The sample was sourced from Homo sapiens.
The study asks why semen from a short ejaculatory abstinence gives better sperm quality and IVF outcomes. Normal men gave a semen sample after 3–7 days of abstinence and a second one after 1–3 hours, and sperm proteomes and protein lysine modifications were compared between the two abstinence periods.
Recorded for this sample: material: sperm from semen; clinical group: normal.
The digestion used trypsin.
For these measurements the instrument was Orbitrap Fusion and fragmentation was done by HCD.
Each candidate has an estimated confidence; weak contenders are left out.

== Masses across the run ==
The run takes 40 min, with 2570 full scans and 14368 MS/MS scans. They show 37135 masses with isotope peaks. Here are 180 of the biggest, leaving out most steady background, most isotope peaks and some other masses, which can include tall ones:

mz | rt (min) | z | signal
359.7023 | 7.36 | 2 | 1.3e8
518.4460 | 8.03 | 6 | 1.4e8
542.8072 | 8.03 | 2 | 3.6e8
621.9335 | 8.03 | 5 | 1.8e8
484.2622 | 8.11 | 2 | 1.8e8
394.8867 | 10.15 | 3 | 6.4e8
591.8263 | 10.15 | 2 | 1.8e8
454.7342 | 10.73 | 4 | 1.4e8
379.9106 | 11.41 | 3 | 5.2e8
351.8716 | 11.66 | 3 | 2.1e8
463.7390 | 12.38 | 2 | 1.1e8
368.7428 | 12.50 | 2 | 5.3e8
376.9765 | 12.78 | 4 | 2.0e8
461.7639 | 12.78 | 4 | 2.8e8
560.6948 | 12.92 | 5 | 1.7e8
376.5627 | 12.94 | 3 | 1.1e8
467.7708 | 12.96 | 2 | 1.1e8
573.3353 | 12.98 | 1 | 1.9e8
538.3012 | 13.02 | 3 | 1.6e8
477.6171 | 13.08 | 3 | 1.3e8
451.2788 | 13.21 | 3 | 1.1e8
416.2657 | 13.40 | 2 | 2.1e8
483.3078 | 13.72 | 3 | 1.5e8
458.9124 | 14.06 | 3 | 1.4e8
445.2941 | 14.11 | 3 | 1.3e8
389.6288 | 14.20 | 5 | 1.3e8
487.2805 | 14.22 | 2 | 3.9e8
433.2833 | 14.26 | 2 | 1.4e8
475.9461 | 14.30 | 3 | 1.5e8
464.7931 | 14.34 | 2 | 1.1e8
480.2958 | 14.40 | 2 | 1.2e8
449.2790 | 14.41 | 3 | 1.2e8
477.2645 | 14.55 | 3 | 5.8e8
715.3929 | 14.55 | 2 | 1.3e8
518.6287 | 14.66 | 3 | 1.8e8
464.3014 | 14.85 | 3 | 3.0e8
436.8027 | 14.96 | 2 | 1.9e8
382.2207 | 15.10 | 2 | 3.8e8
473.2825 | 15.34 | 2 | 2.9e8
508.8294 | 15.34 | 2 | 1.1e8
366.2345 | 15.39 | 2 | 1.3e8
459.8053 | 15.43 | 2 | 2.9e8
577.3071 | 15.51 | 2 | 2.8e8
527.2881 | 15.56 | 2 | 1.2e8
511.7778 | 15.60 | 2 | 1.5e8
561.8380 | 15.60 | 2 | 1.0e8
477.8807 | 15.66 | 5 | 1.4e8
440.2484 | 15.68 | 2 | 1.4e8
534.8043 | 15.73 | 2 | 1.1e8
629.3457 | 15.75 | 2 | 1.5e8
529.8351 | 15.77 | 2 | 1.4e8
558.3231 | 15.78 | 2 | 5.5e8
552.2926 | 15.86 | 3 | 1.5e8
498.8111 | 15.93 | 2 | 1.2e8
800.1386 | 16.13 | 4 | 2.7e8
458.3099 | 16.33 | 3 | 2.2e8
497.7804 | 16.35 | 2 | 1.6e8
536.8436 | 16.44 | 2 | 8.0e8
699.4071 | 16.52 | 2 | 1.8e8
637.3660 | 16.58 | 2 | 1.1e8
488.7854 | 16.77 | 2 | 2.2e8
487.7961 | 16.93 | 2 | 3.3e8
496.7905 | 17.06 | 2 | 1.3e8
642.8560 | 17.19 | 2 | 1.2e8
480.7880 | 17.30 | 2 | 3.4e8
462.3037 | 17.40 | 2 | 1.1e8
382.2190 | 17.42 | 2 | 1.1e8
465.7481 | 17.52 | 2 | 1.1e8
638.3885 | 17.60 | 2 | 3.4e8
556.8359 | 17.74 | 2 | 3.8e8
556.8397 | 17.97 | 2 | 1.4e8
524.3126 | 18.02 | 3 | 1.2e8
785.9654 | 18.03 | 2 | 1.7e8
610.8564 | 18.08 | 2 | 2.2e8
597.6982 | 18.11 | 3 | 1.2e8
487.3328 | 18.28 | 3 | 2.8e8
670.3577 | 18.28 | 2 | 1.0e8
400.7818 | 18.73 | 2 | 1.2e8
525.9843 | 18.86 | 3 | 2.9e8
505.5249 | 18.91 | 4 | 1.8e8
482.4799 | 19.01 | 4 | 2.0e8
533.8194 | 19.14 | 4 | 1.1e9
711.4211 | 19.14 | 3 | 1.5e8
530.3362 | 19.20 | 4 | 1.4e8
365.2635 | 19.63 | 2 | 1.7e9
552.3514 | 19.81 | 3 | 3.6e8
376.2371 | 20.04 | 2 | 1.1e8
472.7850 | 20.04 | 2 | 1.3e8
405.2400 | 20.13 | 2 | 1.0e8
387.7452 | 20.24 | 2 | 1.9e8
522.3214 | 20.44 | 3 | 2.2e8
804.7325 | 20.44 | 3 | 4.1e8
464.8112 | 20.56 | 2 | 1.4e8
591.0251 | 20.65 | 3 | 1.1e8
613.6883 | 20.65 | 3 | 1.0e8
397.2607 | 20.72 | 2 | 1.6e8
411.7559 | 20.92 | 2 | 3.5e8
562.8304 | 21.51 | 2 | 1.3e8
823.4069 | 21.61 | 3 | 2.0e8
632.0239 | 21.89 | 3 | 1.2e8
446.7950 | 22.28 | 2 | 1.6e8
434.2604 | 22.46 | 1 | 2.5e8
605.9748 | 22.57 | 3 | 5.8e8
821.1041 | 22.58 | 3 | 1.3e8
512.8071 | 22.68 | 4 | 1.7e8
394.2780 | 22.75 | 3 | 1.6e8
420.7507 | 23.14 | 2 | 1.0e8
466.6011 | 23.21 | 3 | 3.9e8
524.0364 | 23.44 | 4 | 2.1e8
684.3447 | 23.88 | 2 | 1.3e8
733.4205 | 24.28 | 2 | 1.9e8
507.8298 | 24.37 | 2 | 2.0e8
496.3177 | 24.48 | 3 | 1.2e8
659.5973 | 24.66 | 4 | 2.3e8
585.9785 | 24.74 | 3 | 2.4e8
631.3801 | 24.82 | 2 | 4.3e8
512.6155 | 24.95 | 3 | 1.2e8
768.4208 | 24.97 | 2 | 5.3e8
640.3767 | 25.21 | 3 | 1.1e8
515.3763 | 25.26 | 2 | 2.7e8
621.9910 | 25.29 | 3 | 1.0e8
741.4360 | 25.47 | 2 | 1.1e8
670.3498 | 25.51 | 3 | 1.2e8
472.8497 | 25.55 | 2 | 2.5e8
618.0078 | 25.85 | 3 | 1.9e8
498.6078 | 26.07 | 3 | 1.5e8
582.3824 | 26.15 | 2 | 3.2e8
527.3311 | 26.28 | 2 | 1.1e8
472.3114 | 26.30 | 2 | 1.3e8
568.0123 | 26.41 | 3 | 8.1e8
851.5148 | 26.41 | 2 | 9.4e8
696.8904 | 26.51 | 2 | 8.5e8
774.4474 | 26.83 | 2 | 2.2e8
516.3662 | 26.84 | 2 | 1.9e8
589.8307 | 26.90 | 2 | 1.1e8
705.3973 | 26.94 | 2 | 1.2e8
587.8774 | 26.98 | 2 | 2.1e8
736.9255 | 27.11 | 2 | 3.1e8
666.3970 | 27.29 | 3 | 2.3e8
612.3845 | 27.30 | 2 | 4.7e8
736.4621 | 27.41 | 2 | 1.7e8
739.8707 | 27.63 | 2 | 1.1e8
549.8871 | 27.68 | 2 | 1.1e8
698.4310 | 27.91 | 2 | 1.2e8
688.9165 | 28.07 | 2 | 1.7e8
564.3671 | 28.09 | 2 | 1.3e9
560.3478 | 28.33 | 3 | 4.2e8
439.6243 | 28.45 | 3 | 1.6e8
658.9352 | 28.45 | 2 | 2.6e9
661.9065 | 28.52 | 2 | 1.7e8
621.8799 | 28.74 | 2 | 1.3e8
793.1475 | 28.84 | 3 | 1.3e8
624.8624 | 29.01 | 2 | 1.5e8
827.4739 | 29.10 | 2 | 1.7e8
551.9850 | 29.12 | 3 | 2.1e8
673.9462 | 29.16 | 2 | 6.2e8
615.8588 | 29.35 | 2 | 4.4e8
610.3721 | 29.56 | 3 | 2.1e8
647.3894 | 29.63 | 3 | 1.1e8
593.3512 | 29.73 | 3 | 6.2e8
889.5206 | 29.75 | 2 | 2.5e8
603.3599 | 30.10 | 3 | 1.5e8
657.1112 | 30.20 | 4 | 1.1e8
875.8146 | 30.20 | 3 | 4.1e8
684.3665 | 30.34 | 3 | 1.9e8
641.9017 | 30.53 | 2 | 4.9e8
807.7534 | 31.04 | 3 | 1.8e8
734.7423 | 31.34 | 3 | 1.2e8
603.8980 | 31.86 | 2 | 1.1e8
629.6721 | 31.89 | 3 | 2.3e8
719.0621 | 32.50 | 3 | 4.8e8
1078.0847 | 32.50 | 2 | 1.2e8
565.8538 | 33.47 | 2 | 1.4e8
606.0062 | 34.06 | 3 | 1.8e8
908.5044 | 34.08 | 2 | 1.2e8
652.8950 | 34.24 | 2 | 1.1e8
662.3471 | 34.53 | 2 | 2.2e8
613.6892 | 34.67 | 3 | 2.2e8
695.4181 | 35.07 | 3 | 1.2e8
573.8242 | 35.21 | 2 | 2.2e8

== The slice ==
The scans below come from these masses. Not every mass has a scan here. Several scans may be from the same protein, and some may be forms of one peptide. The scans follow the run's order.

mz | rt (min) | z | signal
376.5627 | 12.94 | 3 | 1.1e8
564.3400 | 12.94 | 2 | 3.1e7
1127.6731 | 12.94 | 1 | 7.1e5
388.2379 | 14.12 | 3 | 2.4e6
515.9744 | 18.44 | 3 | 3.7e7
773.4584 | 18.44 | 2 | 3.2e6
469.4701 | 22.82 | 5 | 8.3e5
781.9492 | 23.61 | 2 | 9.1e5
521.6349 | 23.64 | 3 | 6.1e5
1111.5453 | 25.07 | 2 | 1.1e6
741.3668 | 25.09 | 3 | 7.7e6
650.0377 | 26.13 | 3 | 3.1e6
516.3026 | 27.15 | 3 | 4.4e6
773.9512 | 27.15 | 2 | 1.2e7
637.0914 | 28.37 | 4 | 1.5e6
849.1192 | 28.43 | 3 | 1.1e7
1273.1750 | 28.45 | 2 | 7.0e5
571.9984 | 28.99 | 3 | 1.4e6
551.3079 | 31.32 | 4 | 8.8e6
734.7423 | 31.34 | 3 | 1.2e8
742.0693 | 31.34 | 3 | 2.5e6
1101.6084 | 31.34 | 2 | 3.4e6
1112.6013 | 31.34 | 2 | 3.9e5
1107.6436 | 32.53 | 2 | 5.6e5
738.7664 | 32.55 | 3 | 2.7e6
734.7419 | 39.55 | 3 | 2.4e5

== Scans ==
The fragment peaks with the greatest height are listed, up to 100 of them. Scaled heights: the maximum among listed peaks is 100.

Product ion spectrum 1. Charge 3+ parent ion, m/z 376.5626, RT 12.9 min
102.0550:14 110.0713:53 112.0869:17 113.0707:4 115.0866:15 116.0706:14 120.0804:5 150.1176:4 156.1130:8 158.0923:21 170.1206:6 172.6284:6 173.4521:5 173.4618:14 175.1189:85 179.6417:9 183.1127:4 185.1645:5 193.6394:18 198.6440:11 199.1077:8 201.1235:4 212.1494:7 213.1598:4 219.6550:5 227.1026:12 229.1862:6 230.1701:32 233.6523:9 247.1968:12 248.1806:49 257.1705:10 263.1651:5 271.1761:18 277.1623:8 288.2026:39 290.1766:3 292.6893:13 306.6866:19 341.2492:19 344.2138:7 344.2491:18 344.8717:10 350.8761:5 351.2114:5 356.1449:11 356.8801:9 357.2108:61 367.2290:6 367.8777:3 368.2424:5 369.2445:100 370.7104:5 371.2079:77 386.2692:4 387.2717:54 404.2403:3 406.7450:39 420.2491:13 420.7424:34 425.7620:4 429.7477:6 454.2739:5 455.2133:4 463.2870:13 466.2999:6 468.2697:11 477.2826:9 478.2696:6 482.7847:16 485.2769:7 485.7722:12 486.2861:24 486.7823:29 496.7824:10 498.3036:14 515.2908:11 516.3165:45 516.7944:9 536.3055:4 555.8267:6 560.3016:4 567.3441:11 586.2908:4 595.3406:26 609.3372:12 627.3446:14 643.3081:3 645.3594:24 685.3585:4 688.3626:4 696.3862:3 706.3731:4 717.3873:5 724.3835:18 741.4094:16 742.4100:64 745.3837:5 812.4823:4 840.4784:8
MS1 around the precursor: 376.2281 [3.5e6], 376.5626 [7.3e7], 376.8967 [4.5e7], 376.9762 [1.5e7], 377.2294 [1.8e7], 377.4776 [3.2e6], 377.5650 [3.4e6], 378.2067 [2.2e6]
Peak identities: [(175.12, "y1"), (288.20, "y2"), (387.27, "y3"), (516.32, "y4"), (645.36, "y5"), (742.41, "y6"), (386.27, "b1"), (193.64, "b1++"), (306.69, "b3++"), (741.41, "b4"), (371.21, "b4++"), (840.48, "b5"), (420.74, "b5++"), (477.28, "b6++"), (158.09, "y1-NH3"), (271.18, "y2-NH3"), (498.30, "y4-H2O"), (627.34, "y5-H2O"), (466.30, "b2-NH3"), (233.65, "b2-NH3++"), (595.34, "b3-NH3"), (724.38, "b4-NH3"), (812.48, "a5"), (185.16, "internal-VL-CO"), (199.11, "internal-PE-CO"), (213.16, "internal-VL"), (227.10, "internal-PE"), (356.14, "internal-PEE"), (455.21, "internal-PEEV"), (102.06, "Imm-E"), (112.09, "Imm-R-NH3"), (230.17, "intact tag")]
Candidate sequences:
1. (+229.16)-RPEEVLR - high

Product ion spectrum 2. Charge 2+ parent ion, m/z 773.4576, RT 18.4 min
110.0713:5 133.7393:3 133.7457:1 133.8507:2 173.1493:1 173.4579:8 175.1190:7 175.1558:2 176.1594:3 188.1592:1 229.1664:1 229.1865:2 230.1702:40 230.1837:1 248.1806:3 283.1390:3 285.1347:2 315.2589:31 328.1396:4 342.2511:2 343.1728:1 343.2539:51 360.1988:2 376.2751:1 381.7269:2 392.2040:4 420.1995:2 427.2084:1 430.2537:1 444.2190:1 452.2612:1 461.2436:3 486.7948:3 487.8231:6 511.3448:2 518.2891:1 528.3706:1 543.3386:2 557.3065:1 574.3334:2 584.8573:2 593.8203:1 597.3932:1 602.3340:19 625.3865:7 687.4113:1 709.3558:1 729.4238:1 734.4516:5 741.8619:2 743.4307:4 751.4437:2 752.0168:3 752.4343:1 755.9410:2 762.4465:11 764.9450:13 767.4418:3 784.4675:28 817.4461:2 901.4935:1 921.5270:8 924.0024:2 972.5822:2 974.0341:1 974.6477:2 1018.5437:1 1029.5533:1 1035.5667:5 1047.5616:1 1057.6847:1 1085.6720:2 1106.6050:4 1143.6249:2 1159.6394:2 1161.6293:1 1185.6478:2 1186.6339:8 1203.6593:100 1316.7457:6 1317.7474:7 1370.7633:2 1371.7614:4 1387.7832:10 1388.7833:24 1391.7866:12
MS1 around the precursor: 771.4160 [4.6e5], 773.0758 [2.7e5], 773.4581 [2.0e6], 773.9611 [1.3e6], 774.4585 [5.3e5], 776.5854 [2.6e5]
Peak identities: [(175.12, "y1"), (360.20, "y3"), (461.24, "y4"), (574.33, "y5"), (687.41, "y6"), (784.47, "y7"), (921.53, "y8"), (1035.57, "y9"), (518.29, "y9++"), (1106.61, "y10"), (1203.66, "y11"), (602.33, "y11++"), (343.25, "b1"), (511.34, "b3"), (625.39, "b4"), (762.45, "b5"), (430.25, "b6++"), (972.58, "b7"), (486.79, "b7++"), (1085.67, "b8"), (543.34, "b8++"), (343.17, "y3-NH3"), (444.22, "y4-NH3"), (557.31, "y5-NH3"), (767.44, "y7-NH3"), (452.26, "y8-H2O++"), (1018.54, "y9-NH3"), (1185.65, "y11-H2O"), (1186.63, "y11-NH3"), (593.82, "y11-NH3++"), (584.86, "b9-H2O++"), (315.26, "a1"), (597.39, "a4"), (734.45, "a5"), (764.95, "parent-NH3++"), (283.14, "internal-PAN"), (420.20, "internal-PANH"), (110.07, "Imm-H"), (230.17, "intact tag")]
Candidate sequences:
1. (+229.16)-LPANHPLLTGQR - high

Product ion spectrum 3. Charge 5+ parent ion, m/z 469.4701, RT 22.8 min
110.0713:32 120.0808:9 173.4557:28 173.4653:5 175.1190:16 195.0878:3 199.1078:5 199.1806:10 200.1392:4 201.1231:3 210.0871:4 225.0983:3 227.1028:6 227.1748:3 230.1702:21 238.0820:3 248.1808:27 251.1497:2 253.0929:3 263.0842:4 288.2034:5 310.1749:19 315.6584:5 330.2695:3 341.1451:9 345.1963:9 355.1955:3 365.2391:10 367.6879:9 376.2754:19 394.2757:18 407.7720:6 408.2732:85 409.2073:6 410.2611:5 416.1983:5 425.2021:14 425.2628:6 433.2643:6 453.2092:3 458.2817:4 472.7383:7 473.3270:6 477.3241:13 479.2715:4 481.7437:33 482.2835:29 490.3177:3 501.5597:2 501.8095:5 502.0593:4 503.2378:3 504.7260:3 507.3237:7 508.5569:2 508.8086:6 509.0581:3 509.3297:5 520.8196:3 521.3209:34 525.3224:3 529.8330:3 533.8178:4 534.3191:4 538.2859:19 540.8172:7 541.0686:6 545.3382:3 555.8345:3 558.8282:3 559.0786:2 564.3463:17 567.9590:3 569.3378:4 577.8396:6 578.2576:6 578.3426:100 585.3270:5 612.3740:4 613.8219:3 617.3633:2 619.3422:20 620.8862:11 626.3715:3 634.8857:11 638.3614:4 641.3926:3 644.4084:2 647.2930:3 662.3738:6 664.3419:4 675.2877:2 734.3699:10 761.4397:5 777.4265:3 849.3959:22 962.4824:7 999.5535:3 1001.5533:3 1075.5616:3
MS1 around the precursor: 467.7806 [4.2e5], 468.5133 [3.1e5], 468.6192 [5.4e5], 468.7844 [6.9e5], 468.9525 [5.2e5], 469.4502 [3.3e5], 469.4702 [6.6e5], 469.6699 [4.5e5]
Peak identities: [(175.12, "y1"), (288.20, "y2"), (425.26, "y3"), (482.28, "y4"), (619.34, "y5"), (310.17, "y5++"), (734.37, "y6"), (367.69, "y6++"), (849.40, "y7"), (425.20, "y7++"), (962.48, "y8"), (481.74, "y8++"), (1075.56, "y9"), (538.29, "y9++"), (345.20, "b1"), (458.28, "b2"), (408.27, "b3++"), (521.32, "b5++"), (578.34, "b6++"), (634.89, "b7++"), (416.20, "y7-H2O++"), (472.74, "y8-H2O++"), (569.34, "b6-H2O++"), (626.37, "b7-NH3++"), (195.09, "internal-HG"), (199.11, "internal-PE-CO"), (199.18, "internal-IL-CO"), (225.10, "internal-DH-CO"), (227.10, "internal-PE"), (227.17, "internal-IL"), (251.15, "internal-HI"), (253.09, "internal-DH"), (341.15, "internal-PEN"), (110.07, "Imm-H"), (230.17, "intact tag")]
Candidate sequences:
1. (+229.16)-DLK(+229.16)PENILLDDHGHIR - high

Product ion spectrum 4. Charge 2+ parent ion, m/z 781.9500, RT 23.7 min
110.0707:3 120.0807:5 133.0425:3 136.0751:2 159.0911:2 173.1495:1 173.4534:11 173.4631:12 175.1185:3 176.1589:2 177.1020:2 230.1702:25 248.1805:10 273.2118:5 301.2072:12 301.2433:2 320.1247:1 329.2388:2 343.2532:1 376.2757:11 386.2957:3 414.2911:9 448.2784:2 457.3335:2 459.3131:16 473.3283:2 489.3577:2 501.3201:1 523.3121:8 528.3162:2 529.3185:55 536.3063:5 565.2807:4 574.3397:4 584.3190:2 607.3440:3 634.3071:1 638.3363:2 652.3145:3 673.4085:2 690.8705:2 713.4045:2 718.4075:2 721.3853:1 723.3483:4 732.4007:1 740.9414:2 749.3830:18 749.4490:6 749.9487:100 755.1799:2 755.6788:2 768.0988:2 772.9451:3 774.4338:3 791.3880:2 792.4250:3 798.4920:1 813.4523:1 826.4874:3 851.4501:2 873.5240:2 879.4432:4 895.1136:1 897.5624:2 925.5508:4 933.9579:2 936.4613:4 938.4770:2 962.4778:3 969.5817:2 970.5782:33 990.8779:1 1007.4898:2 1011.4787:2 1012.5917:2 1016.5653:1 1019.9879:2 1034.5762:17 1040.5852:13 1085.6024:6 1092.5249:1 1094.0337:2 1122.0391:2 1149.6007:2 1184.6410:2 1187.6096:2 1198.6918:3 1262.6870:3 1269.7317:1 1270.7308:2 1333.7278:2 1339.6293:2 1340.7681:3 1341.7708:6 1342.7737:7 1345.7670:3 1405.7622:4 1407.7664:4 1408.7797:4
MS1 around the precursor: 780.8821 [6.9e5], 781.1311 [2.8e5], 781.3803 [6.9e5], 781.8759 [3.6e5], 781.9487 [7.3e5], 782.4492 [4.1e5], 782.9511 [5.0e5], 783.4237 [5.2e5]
Peak identities: [(376.28, "y1"), (523.31, "y2"), (638.34, "y3"), (1034.58, "y7"), (1149.60, "y8"), (1262.69, "y9"), (301.21, "b1"), (414.29, "b2"), (529.32, "b3"), (713.40, "b5"), (826.49, "b6"), (925.55, "b7"), (1040.59, "b8"), (1187.61, "b9"), (459.31, "y2-CH4SO"), (574.34, "y3-CH4SO"), (673.41, "y4-CH4SO"), (873.52, "y6-CH4SO"), (970.58, "y7-CH4SO"), (1016.57, "y7-H2O"), (1085.60, "y8-CH4SO"), (1198.69, "y9-CH4SO"), (273.21, "a1"), (386.30, "a2"), (501.32, "a3"), (798.49, "a6"), (897.56, "a7"), (1012.59, "a8"), (749.95, "parent-CH4SO++"), (772.95, "parent-H2O++"), (230.17, "intact tag")]
Candidate sequences:
1. (+229.16)-AIDPSLVDM(+15.99)K(+229.16) - high

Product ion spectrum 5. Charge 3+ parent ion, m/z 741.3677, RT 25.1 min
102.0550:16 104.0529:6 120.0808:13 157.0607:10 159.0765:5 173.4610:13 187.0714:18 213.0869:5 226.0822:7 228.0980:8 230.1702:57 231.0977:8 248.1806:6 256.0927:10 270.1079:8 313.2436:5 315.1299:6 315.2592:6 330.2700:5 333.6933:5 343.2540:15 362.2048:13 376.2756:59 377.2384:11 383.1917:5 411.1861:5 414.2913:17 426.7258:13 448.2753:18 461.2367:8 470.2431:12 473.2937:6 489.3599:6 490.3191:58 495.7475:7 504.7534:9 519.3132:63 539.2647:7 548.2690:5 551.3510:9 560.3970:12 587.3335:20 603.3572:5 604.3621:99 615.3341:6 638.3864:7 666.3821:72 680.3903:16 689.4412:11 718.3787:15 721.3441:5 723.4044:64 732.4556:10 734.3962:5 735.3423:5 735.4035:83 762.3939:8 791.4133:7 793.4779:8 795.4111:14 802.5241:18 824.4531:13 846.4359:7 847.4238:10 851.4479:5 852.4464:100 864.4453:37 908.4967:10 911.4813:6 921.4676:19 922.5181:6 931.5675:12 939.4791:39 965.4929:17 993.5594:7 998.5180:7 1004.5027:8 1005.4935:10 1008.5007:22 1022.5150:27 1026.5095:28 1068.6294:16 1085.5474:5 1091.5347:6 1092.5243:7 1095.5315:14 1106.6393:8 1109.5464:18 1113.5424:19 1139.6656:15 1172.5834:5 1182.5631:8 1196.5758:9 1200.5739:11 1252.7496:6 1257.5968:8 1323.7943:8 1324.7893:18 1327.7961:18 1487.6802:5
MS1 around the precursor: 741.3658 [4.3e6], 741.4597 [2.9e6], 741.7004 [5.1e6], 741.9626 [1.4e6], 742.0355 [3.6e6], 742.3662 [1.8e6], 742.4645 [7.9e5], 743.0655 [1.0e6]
Peak identities: [(376.28, "y1"), (490.32, "y2"), (604.36, "y3"), (735.40, "y4"), (864.45, "y5"), (965.49, "y6"), (1022.52, "y7"), (1109.55, "y8"), (1196.58, "y9"), (377.24, "b1"), (448.28, "b2"), (519.31, "b3"), (666.38, "b4"), (723.40, "b5"), (852.45, "b6"), (939.48, "b7"), (1026.51, "b8"), (1113.54, "b9"), (1200.57, "b10"), (1257.60, "b11"), (1487.68, "b13"), (473.29, "y2-NH3"), (587.33, "y3-NH3"), (718.38, "y4-NH3"), (846.44, "y5-H2O"), (847.42, "y5-NH3"), (1004.50, "y7-H2O"), (1005.49, "y7-NH3"), (1091.53, "y8-H2O"), (1092.52, "y8-NH3"), (921.47, "b7-H2O"), (1008.50, "b8-H2O"), (1095.53, "b9-H2O"), (1182.56, "b10-H2O"), (638.39, "a4"), (824.45, "a6"), (911.48, "a7"), (998.52, "a8"), (1085.55, "a9"), (1172.58, "a10"), (159.08, "internal-GT"), (187.07, "internal-GE"), (213.09, "internal-TE-H2O"), (231.10, "internal-TE"), (102.06, "Imm-E"), (104.05, "Imm-M"), (120.08, "Imm-F"), (230.17, "intact tag")]
Candidate sequences:
1. (+229.16)-FAAFGESSSSGTEMNNK(+229.16) - high

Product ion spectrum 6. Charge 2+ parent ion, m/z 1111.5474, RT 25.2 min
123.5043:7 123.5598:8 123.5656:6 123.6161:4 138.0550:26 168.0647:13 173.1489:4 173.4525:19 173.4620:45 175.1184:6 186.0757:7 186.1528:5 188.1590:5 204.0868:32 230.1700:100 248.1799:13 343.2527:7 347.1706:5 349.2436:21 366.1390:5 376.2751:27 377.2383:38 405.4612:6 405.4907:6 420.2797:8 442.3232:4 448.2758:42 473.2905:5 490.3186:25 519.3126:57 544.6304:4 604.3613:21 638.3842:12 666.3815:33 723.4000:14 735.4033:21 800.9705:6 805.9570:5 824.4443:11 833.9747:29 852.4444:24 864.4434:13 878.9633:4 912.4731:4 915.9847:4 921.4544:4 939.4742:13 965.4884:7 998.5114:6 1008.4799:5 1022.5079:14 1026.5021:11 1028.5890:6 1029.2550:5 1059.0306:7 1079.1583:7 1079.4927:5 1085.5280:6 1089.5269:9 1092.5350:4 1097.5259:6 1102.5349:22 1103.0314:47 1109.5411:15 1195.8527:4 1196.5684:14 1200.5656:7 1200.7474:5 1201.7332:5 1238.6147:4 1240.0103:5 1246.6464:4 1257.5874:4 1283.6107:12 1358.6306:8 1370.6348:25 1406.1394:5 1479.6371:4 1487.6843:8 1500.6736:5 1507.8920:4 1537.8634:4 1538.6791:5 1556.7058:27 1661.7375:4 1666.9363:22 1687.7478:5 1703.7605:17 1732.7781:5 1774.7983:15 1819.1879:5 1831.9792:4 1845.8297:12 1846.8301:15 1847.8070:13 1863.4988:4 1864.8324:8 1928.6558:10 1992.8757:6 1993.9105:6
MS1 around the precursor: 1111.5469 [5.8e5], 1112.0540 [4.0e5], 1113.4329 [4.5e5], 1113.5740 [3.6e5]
The same neutral mass as scan 5, in a different charge state and at about the same time. Recurring here: that scan's y2, y3, y4, y5, y6, y7, y8 and y9.
Peak identities: [(376.28, "y1"), (490.32, "y2"), (604.36, "y3"), (735.40, "y4"), (864.44, "y5"), (965.49, "y6"), (1022.51, "y7"), (1109.54, "y8"), (1196.57, "y9"), (1283.61, "y10"), (1370.63, "y11"), (1556.71, "y13"), (1703.76, "y14"), (1774.80, "y15"), (1845.83, "y16"), (377.24, "b1"), (448.28, "b2"), (519.31, "b3"), (666.38, "b4"), (723.40, "b5"), (852.44, "b6"), (939.47, "b7"), (1026.50, "b8"), (1200.57, "b10"), (1257.59, "b11"), (1358.63, "b12"), (1487.68, "b13"), (1732.78, "b15"), (1846.83, "b16"), (473.29, "y2-NH3"), (1538.68, "y13-H2O"), (921.45, "b7-H2O"), (349.24, "a1"), (420.28, "a2"), (638.38, "a4"), (824.44, "a6"), (998.51, "a8"), (1102.53, "parent-H2O++"), (1103.03, "parent-NH3++"), (347.17, "internal-AAFG"), (230.17, "intact tag")]
Candidate sequences:
1. (+229.16)-FAAFGESSSSGTEMNNK(+229.16) - high

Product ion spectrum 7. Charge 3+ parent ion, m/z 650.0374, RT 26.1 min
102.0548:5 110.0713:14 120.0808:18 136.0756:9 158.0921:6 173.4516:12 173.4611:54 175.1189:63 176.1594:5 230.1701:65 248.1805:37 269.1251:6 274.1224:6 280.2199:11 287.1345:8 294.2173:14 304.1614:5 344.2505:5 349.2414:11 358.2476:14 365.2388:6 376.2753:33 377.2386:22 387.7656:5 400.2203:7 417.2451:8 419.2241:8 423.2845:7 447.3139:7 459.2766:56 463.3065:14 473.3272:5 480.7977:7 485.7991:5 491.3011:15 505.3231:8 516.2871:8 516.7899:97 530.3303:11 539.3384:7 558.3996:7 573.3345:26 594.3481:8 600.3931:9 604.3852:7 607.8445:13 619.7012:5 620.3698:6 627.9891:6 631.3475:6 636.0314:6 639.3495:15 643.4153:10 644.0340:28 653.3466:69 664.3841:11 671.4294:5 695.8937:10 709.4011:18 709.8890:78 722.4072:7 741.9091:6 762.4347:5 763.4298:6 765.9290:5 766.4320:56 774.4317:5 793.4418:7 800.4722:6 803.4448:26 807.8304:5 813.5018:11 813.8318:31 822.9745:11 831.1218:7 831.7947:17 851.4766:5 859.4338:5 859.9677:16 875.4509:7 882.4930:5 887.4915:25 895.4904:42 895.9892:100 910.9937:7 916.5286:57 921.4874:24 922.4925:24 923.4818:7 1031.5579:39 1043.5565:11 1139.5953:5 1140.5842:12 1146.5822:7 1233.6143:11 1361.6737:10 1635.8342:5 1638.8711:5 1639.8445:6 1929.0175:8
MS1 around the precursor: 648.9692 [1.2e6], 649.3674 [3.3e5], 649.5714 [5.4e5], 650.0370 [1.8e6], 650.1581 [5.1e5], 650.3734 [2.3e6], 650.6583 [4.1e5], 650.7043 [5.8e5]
Peak identities: [(175.12, "y1"), (304.16, "y2"), (417.25, "y3"), (530.33, "y4"), (643.42, "y5"), (803.44, "y6"), (916.53, "y7"), (1031.56, "y8"), (1146.58, "y9"), (1233.61, "y10"), (1361.67, "y11"), (294.22, "b1++"), (358.25, "b2++"), (459.28, "b4++"), (516.79, "b5++"), (573.33, "b6++"), (653.35, "b7++"), (709.89, "b8++"), (766.43, "b9++"), (822.97, "b10++"), (887.49, "b11++"), (158.09, "y1-NH3"), (287.13, "y2-NH3"), (400.22, "y3-NH3"), (349.24, "b2-H2O++"), (644.03, "parent-H2O+++"), (274.12, "internal-IC(+57.02)"), (102.05, "Imm-E"), (230.17, "intact tag")]
Candidate sequences:
1. (+229.16)-K(+229.16)QSDDIC(+57.02)LLLER - high

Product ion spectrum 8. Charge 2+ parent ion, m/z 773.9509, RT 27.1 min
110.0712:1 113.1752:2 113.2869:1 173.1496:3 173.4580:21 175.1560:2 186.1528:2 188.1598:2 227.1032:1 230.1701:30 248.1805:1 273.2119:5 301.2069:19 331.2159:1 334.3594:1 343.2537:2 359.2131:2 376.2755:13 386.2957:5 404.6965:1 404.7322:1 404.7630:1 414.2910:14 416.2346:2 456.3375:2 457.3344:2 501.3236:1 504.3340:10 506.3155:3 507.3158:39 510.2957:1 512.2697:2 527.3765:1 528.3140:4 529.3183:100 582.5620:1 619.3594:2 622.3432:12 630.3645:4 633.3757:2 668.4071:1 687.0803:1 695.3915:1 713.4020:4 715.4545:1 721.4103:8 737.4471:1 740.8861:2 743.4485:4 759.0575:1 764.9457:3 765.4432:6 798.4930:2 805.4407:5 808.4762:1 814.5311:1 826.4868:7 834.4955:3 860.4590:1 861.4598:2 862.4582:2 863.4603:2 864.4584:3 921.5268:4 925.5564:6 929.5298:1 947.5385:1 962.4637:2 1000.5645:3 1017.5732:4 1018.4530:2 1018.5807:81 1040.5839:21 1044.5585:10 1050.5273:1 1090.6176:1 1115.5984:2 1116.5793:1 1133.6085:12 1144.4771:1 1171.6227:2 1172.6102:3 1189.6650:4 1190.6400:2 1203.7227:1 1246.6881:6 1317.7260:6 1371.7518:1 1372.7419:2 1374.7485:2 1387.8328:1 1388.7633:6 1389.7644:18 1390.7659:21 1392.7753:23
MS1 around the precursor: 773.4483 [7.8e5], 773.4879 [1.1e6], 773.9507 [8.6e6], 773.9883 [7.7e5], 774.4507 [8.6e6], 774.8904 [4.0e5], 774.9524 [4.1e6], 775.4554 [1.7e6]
Relative to scan 4, the neutral mass is about 16.00 Da lighter. The peaks in common include scan 4's b1, b2, b3, b5, b6, b7, b8 and y1. Moved by the same mass: scan 4's b9 to 1171.62, y2 to 507.32, y3 to 622.34, y7 to 1018.58, y8 to 1133.61.
Peak identities: [(376.28, "y1"), (507.32, "y2"), (622.34, "y3"), (721.41, "y4"), (834.50, "y5"), (921.53, "y6"), (1018.58, "y7"), (1133.61, "y8"), (1246.69, "y9"), (301.21, "b1"), (414.29, "b2"), (529.32, "b3"), (713.40, "b5"), (826.49, "b6"), (925.56, "b7"), (1040.58, "b8"), (1171.62, "b9"), (1000.56, "y7-H2O"), (1115.60, "y8-H2O"), (1116.58, "y8-NH3"), (695.39, "b5-H2O"), (808.48, "b6-H2O"), (273.21, "a1"), (386.30, "a2"), (501.32, "a3"), (798.49, "a6"), (764.95, "parent-H2O++"), (765.44, "parent-NH3++"), (512.27, "internal-PSLVD"), (230.17, "intact tag")]
Candidate sequences:
1. (+229.16)-AIDPSLVDMK(+229.16) - high

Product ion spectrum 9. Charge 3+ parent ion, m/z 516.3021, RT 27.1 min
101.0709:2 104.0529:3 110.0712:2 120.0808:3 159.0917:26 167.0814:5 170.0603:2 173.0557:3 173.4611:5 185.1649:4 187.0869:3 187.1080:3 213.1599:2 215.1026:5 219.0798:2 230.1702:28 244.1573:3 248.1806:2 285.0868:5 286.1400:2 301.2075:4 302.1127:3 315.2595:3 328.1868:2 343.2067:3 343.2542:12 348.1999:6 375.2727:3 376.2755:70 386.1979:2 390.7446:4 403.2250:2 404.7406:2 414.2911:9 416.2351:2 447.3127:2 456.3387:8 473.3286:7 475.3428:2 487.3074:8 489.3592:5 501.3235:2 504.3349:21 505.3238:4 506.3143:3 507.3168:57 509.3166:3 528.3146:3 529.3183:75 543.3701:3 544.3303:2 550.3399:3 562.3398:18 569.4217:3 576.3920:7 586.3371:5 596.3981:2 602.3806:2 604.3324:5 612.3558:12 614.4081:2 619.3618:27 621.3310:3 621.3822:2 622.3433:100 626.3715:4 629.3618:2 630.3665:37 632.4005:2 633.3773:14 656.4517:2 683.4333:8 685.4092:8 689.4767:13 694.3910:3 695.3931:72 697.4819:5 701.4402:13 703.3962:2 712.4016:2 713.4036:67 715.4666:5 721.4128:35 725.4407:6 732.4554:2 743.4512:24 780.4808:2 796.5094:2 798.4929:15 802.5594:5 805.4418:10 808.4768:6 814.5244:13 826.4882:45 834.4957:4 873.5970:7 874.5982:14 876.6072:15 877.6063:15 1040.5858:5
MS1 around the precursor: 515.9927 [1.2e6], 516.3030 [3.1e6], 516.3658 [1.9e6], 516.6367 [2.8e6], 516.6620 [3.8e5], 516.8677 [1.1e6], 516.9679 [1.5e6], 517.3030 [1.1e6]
The same neutral mass as scan 8, at another charge and at about the same time. The peaks in common include scan 8's b5, b6, b8, y1, y2, y3, y4 and y5.
Peak identities: [(376.28, "y1"), (507.32, "y2"), (622.34, "y3"), (721.41, "y4"), (834.50, "y5"), (416.24, "y9+++"), (301.21, "b1"), (414.29, "b2"), (529.32, "b3"), (626.37, "b4"), (713.40, "b5"), (826.49, "b6"), (1040.59, "b8"), (604.33, "y3-H2O"), (703.40, "y4-H2O"), (695.39, "b5-H2O"), (808.48, "b6-H2O"), (501.32, "a3"), (685.41, "a5"), (798.49, "a6"), (185.16, "internal-LV-CO"), (187.11, "internal-VD-CO"), (213.16, "internal-LV"), (215.10, "internal-VD"), (328.19, "internal-LVD"), (104.05, "Imm-M"), (230.17, "intact tag")]
Candidate sequences:
1. (+229.16)-AIDPSLVDMK(+229.16) - high

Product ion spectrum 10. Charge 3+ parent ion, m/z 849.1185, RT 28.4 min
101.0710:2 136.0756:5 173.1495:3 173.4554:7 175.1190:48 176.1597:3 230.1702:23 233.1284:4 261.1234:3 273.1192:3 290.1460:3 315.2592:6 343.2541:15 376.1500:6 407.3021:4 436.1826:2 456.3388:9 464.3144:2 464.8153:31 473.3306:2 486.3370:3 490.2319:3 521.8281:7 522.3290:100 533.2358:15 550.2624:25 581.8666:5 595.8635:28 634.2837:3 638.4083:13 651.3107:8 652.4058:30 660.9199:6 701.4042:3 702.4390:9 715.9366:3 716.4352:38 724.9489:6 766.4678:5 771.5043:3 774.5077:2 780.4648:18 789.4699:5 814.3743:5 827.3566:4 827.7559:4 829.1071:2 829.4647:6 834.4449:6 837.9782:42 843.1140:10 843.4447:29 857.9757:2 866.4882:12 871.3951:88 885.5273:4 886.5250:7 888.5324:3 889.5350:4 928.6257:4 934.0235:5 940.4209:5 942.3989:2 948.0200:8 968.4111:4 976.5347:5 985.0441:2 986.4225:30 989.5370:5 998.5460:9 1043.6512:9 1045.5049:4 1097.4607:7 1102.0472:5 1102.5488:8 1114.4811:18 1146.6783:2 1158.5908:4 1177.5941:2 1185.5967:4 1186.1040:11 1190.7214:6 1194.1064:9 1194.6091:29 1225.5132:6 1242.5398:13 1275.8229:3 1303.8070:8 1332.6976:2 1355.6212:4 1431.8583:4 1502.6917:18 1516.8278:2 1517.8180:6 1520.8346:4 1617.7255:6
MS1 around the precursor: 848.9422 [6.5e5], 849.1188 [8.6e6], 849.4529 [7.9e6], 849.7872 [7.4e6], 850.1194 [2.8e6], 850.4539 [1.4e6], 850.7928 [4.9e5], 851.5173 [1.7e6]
Peak identities: [(175.12, "y1"), (290.15, "y2"), (550.26, "y4"), (651.31, "y5"), (814.37, "y6"), (871.40, "y7"), (986.42, "y8"), (1114.48, "y9"), (1242.54, "y10"), (1355.62, "y11"), (1502.69, "y12"), (1617.73, "y13"), (1045.50, "y15++"), (1102.05, "y16++"), (343.25, "b1"), (456.34, "b2"), (407.30, "b3++"), (928.63, "b4"), (464.82, "b4++"), (1043.65, "b5"), (522.33, "b5++"), (1190.72, "b6"), (595.86, "b6++"), (1303.81, "b7"), (652.41, "b7++"), (1431.86, "b8"), (716.44, "b8++"), (780.46, "b9++"), (837.98, "b10++"), (866.49, "b11++"), (948.02, "b12++"), (998.55, "b13++"), (273.12, "y2-NH3"), (436.18, "y3-NH3"), (533.24, "y4-NH3"), (634.28, "y5-NH3"), (968.41, "y8-H2O"), (1097.46, "y9-NH3"), (1225.51, "y10-NH3"), (829.46, "b10-NH3++"), (857.98, "b11-NH3++"), (989.54, "b13-H2O++"), (1177.59, "b16-NH3++"), (315.26, "a1"), (843.11, "parent-H2O+++"), (843.44, "parent-NH3+++"), (233.13, "internal-PY-CO"), (261.12, "internal-PY"), (376.15, "internal-PYD"), (701.40, "internal-IK(+229.16)DD"), (101.07, "Imm-Q"), (136.08, "Imm-Y"), (230.17, "intact tag"), (1102.55, "y16++ 13C")]
Candidate sequences:
1. (+229.16)-LIK(+229.16)DDFLQQN(+0.98)GYTPYDR - high

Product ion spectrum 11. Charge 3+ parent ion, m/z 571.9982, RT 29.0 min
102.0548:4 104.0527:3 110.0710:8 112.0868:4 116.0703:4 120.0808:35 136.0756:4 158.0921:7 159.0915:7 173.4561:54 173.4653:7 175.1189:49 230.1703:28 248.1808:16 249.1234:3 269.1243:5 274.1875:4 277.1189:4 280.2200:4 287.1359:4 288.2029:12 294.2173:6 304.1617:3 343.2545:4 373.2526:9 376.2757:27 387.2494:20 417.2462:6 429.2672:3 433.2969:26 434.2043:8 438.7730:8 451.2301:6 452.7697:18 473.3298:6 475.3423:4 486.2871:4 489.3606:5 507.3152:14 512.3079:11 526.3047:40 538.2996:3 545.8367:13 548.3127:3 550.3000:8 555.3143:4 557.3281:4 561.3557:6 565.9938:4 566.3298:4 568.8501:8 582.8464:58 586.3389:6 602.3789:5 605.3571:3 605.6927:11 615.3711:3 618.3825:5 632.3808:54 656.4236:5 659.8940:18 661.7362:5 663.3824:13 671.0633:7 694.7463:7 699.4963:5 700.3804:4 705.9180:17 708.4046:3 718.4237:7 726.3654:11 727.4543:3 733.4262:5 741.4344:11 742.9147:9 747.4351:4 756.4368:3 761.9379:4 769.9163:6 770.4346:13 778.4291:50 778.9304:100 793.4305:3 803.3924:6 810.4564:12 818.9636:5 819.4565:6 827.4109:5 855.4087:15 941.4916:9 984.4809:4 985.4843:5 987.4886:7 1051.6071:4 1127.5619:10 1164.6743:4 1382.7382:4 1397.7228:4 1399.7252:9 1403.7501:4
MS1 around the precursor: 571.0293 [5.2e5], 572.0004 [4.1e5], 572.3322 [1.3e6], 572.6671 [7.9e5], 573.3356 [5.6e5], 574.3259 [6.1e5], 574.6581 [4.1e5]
Peak identities: [(175.12, "y1"), (304.16, "y2"), (451.23, "y3"), (550.30, "y4"), (663.38, "y5"), (810.46, "y6"), (941.49, "y7"), (1127.56, "y9"), (294.22, "b1++"), (387.25, "b3++"), (452.77, "b4++"), (1051.61, "b5"), (526.30, "b5++"), (582.85, "b6++"), (632.38, "b7++"), (705.92, "b8++"), (770.43, "b9++"), (158.09, "y1-NH3"), (287.14, "y2-NH3"), (434.20, "y3-NH3"), (793.43, "y6-NH3"), (565.99, "parent-H2O+++"), (102.05, "Imm-E"), (104.05, "Imm-M"), (112.09, "Imm-R-NH3"), (120.08, "Imm-F"), (230.17, "intact tag"), (566.33, "parent-H2O+++ 13C")]
Candidate sequences:
1. (+229.16)-K(+229.16)GEMFLVFER - high

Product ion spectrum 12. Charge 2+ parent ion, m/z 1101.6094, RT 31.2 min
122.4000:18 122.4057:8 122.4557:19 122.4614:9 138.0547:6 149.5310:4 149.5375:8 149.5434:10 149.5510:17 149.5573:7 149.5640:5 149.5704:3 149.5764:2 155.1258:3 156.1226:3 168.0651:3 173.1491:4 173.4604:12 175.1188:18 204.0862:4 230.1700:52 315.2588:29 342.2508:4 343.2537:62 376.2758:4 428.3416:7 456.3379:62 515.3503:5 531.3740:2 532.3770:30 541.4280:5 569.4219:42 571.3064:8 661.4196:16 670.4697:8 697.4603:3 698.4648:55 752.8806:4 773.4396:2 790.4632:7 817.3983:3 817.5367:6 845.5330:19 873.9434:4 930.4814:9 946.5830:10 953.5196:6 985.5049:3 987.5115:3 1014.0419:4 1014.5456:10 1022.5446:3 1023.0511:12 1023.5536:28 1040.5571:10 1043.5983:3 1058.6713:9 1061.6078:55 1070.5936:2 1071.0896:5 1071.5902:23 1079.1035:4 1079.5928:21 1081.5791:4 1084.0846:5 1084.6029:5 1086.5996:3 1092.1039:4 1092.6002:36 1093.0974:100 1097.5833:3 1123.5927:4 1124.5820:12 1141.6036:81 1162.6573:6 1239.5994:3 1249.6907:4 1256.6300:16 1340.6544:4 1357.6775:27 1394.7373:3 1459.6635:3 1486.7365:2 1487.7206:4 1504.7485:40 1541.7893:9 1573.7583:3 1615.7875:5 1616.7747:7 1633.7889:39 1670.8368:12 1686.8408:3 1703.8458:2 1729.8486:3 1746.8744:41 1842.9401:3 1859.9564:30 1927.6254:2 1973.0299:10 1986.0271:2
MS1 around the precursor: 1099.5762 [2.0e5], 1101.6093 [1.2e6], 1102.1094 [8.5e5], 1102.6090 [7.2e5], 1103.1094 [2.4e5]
Peak identities: [(175.12, "y1"), (532.38, "y2"), (661.42, "y3"), (790.46, "y4"), (953.52, "y5"), (1040.56, "y6"), (1141.60, "y7"), (571.31, "y7++"), (1256.63, "y8"), (1357.68, "y9"), (1504.75, "y10"), (752.88, "y10++"), (1633.79, "y11"), (817.40, "y11++"), (1746.87, "y12"), (873.94, "y12++"), (1859.96, "y13"), (930.48, "y13++"), (343.25, "b1"), (456.34, "b2"), (569.42, "b3"), (698.46, "b4"), (845.53, "b5"), (946.58, "b6"), (1061.61, "b7"), (1162.66, "b8"), (1249.69, "b9"), (1541.79, "b11"), (1670.84, "b12"), (1014.55, "b13++"), (515.35, "y2-NH3"), (773.44, "y4-NH3"), (1022.54, "y6-H2O"), (1123.59, "y7-H2O"), (1124.58, "y7-NH3"), (1239.60, "y8-NH3"), (1340.65, "y9-NH3"), (1486.74, "y10-H2O"), (1487.72, "y10-NH3"), (1615.79, "y11-H2O"), (1616.77, "y11-NH3"), (1729.85, "y12-NH3"), (1842.94, "y13-NH3"), (1043.60, "b7-H2O"), (1394.74, "b10-H2O"), (315.26, "a1"), (428.34, "a2"), (541.43, "a3"), (670.47, "a4"), (817.54, "a5"), (1092.60, "parent-H2O++"), (1093.10, "parent-NH3++"), (230.17, "intact tag")]
Candidate sequences:
1. (+229.16)-LLLEFTDTSYEEK(+229.16)R - high

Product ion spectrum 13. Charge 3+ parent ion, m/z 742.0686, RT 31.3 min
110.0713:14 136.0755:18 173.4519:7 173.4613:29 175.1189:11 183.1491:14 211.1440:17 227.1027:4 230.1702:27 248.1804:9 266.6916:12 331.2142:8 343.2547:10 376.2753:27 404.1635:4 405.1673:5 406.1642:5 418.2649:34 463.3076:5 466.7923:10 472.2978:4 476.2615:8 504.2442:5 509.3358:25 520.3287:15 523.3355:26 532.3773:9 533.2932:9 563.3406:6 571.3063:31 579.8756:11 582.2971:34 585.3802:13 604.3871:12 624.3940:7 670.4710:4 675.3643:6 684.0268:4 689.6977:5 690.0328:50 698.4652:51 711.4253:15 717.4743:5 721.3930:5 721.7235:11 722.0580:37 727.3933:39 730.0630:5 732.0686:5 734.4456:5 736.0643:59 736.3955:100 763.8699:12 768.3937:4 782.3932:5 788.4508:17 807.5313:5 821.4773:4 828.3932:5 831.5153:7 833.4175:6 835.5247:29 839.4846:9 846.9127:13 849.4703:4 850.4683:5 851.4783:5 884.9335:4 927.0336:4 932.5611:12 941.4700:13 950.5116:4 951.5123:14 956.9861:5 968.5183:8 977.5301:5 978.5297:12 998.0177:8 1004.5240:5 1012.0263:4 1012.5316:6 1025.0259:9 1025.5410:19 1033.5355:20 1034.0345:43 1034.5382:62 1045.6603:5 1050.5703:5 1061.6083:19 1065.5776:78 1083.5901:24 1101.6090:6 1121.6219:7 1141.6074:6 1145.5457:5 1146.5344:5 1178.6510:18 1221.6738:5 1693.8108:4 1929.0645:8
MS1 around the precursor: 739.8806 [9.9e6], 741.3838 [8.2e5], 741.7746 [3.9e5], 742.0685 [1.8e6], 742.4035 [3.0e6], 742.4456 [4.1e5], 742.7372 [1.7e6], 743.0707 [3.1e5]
Compared with scan 12, this peptide measures about 21.98 Da heavier. The peaks in common include scan 12's b1, b4, y1, y2, y7 and y7++. Moved by the same mass, divided by the ion's charge: that scan's b7 to 1083.59, b13++ to 1025.54, y10++ to 763.87, y11++ to 828.39, y12++ to 884.93.
Peak identities: [(175.12, "y1"), (532.38, "y2"), (266.69, "y2++"), (331.21, "y3++"), (1141.61, "y7"), (571.31, "y7++"), (763.87, "y10++"), (828.39, "y11++"), (884.93, "y12++"), (941.47, "y13++"), (343.25, "b1"), (698.47, "b4"), (1083.59, "b7"), (1025.54, "b13++"), (1065.58, "b7-H2O"), (670.47, "a4"), (736.06, "parent-H2O+++"), (736.40, "parent-NH3+++"), (136.08, "Imm-Y"), (230.17, "intact tag")]
Candidate sequences:
1. (+229.16)-LLLEFTDTSYEEK(+229.16)R + a sodium ion in place of a proton (+21.982 Da) (site open) - fairly high

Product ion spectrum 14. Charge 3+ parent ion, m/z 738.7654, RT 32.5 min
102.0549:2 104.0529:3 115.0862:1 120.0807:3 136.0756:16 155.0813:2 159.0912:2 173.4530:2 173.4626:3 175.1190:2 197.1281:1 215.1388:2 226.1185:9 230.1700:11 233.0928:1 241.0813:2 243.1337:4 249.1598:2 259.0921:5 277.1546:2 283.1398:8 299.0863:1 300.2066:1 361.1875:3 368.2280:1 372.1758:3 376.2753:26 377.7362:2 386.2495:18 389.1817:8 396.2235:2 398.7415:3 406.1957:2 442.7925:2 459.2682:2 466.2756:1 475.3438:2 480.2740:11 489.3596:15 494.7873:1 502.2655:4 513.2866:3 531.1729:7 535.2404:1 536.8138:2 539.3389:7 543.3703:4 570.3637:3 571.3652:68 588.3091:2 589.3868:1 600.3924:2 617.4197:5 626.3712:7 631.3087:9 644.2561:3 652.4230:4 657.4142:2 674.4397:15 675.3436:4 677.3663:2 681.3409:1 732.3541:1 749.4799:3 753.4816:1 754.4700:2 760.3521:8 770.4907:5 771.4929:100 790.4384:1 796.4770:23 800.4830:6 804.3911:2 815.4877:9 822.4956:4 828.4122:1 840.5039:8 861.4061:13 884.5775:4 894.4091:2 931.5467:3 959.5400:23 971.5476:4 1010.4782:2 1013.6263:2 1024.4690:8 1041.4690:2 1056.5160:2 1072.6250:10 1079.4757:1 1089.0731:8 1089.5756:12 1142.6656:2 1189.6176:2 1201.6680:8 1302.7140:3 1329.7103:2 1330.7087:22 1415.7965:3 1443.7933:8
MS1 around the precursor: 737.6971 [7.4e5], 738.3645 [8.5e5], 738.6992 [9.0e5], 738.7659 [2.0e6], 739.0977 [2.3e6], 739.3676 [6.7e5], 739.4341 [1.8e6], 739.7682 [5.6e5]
Peak identities: [(376.28, "y1"), (489.36, "y2"), (617.42, "y3"), (674.44, "y4"), (771.49, "y5"), (386.25, "y5++"), (884.58, "y6"), (442.79, "y6++"), (1013.63, "y7"), (1142.67, "y8"), (571.37, "b2"), (796.48, "b4"), (398.74, "b4++"), (959.54, "b5"), (480.27, "b5++"), (1072.63, "b6"), (536.81, "b6++"), (1201.67, "b7"), (1330.71, "b8"), (1443.79, "b9"), (600.39, "y3-NH3"), (657.41, "y4-NH3"), (754.47, "y5-NH3"), (377.74, "y5-NH3++"), (790.44, "b11-H2O++"), (543.37, "a2"), (931.55, "a5"), (1302.71, "a8"), (1415.80, "a9"), (155.08, "internal-PG"), (215.14, "internal-LE-CO"), (226.12, "internal-PQ"), (241.08, "internal-EE-H2O"), (243.13, "internal-LE"), (249.16, "internal-YL-CO"), (259.09, "internal-EE"), (277.15, "internal-YL"), (283.14, "internal-PGQ"), (372.18, "internal-LEE"), (389.18, "internal-PQY"), (396.22, "internal-LPGQ"), (406.20, "internal-YLE"), (502.27, "internal-PQYL"), (535.24, "internal-YLEE"), (631.31, "internal-PQYLE"), (760.35, "internal-PQYLEE"), (102.05, "Imm-E"), (136.08, "Imm-Y"), (230.17, "intact tag")]
Candidate sequences:
1. (+229.16)-LK(+100.02)PQYLEELPGQLK(+229.16) - fairly high

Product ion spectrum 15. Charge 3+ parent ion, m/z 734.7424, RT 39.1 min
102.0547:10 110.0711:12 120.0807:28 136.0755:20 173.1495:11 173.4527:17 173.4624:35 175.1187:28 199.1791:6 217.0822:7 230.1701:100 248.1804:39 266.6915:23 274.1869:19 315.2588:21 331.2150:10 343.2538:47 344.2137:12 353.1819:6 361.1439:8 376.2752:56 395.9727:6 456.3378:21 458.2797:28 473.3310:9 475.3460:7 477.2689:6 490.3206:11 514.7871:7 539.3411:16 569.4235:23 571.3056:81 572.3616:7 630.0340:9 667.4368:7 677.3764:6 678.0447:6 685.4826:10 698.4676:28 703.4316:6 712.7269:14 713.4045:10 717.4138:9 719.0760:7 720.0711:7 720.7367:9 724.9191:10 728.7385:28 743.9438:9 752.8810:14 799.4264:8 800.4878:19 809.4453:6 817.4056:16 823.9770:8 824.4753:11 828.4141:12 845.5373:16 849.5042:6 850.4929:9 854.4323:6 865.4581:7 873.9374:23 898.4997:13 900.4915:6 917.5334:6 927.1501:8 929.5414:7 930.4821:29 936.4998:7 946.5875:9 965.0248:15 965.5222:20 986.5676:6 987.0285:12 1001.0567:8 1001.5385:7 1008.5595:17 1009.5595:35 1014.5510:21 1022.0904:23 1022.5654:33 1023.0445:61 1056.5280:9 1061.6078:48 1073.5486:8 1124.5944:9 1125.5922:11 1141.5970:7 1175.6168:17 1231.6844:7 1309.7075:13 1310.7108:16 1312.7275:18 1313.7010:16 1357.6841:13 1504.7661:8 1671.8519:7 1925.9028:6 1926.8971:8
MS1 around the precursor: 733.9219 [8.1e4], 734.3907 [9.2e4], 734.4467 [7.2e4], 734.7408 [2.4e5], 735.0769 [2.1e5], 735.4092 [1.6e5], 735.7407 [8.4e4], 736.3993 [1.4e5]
Same neutral mass as scan 12, in a different charge state, but 8 min later. The peaks in common include that scan's y7, y7++, y9, y10, y10++, y11++, y12++ and y13++.
Peak identities: [(175.12, "y1"), (266.69, "y2++"), (331.22, "y3++"), (477.27, "y5++"), (1141.60, "y7"), (571.31, "y7++"), (1357.68, "y9"), (1504.77, "y10"), (752.88, "y10++"), (817.41, "y11++"), (873.94, "y12++"), (930.48, "y13++"), (343.25, "b1"), (456.34, "b2"), (569.42, "b3"), (698.47, "b4"), (845.54, "b5"), (946.59, "b6"), (1061.61, "b7"), (1014.55, "b13++"), (936.50, "y5-NH3"), (1022.57, "y6-H2O"), (1124.59, "y7-NH3"), (1231.68, "b9-H2O"), (315.26, "a1"), (728.74, "parent-H2O+++"), (102.05, "Imm-E"), (120.08, "Imm-F"), (136.08, "Imm-Y"), (230.17, "intact tag"), (1125.59, "y7-NH3 13C")]
Candidate sequences:
1. (+229.16)-LLLEFTDTSYEEK(+229.16)R - high

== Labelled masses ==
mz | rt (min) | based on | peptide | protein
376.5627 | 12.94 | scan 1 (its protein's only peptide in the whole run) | (+229.16)-RPEEVLR | ACTRT2 (rests on one peptide)
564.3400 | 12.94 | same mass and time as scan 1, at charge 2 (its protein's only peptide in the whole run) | (+229.16)-RPEEVLR | ACTRT2 (rests on one peptide)
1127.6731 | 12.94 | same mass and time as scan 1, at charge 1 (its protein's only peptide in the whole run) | (+229.16)-RPEEVLR | ACTRT2 (rests on one peptide)
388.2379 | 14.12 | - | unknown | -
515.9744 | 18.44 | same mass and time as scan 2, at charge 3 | (+229.16)-LPANHPLLTGQR | ATP6V1A
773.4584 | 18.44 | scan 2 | (+229.16)-LPANHPLLTGQR | ATP6V1A
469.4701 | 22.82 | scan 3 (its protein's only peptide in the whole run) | (+229.16)-DLK(+229.16)PENILLDDHGHIR | GRK6 (rests on one peptide)
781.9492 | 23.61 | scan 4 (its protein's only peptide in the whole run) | (+229.16)-AIDPSLVDM(+15.99)K(+229.16) | CLMN (rests on one peptide)
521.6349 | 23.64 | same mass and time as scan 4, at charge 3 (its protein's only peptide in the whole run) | (+229.16)-AIDPSLVDM(+15.99)K(+229.16) | CLMN (rests on one peptide)
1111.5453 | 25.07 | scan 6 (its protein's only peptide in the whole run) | (+229.16)-FAAFGESSSSGTEMNNK(+229.16) | TPPP2 (rests on one peptide)
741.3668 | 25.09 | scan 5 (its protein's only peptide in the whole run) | (+229.16)-FAAFGESSSSGTEMNNK(+229.16) | TPPP2 (rests on one peptide)
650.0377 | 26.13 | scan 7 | (+229.16)-K(+229.16)QSDDIC(+57.02)LLLER | DRC1
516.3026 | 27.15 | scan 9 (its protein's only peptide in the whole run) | (+229.16)-AIDPSLVDMK(+229.16) | CLMN (rests on one peptide)
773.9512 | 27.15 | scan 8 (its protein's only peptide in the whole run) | (+229.16)-AIDPSLVDMK(+229.16) | CLMN (rests on one peptide)
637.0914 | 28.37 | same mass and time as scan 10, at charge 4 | (+229.16)-LIK(+229.16)DDFLQQN(+0.98)GYTPYDR | ATP6V1A
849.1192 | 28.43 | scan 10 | (+229.16)-LIK(+229.16)DDFLQQN(+0.98)GYTPYDR | ATP6V1A
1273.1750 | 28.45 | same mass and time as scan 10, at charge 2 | (+229.16)-LIK(+229.16)DDFLQQN(+0.98)GYTPYDR | ATP6V1A
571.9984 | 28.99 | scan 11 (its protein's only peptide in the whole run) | (+229.16)-K(+229.16)GEMFLVFER | SH3RF1 (rests on one peptide)
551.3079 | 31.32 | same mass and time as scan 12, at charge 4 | (+229.16)-LLLEFTDTSYEEK(+229.16)R | GSTM3
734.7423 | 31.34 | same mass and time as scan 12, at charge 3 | (+229.16)-LLLEFTDTSYEEK(+229.16)R | GSTM3
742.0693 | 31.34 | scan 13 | (+229.16)-LLLEFTDTSYEEK(+229.16)R plus a sodium ion in place of a proton (+21.982 Da), site not determined | GSTM3
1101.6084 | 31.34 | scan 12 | (+229.16)-LLLEFTDTSYEEK(+229.16)R | GSTM3
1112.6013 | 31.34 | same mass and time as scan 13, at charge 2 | (+229.16)-LLLEFTDTSYEEK(+229.16)R plus a sodium ion in place of a proton (+21.982 Da), site not determined | GSTM3
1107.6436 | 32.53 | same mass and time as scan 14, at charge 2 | (+229.16)-LK(+100.02)PQYLEELPGQLK(+229.16) | GSTM3
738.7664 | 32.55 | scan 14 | (+229.16)-LK(+100.02)PQYLEELPGQLK(+229.16) | GSTM3
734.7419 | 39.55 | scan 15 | (+229.16)-LLLEFTDTSYEEK(+229.16)R | GSTM3

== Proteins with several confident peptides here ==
- Scans 2 and 10: 2 peptides of V-type proton ATPase catalytic subunit A (ATP6V1A, P38606). These scans cover residues 221-232 and 514-530 of its 617 residues.
- Scans 12, 13, 14 and 15: 2 peptides of Glutathione S-transferase Mu 3 (GSTM3, P21266). These scans cover residues 23-36 and 127-140 of its 225 residues.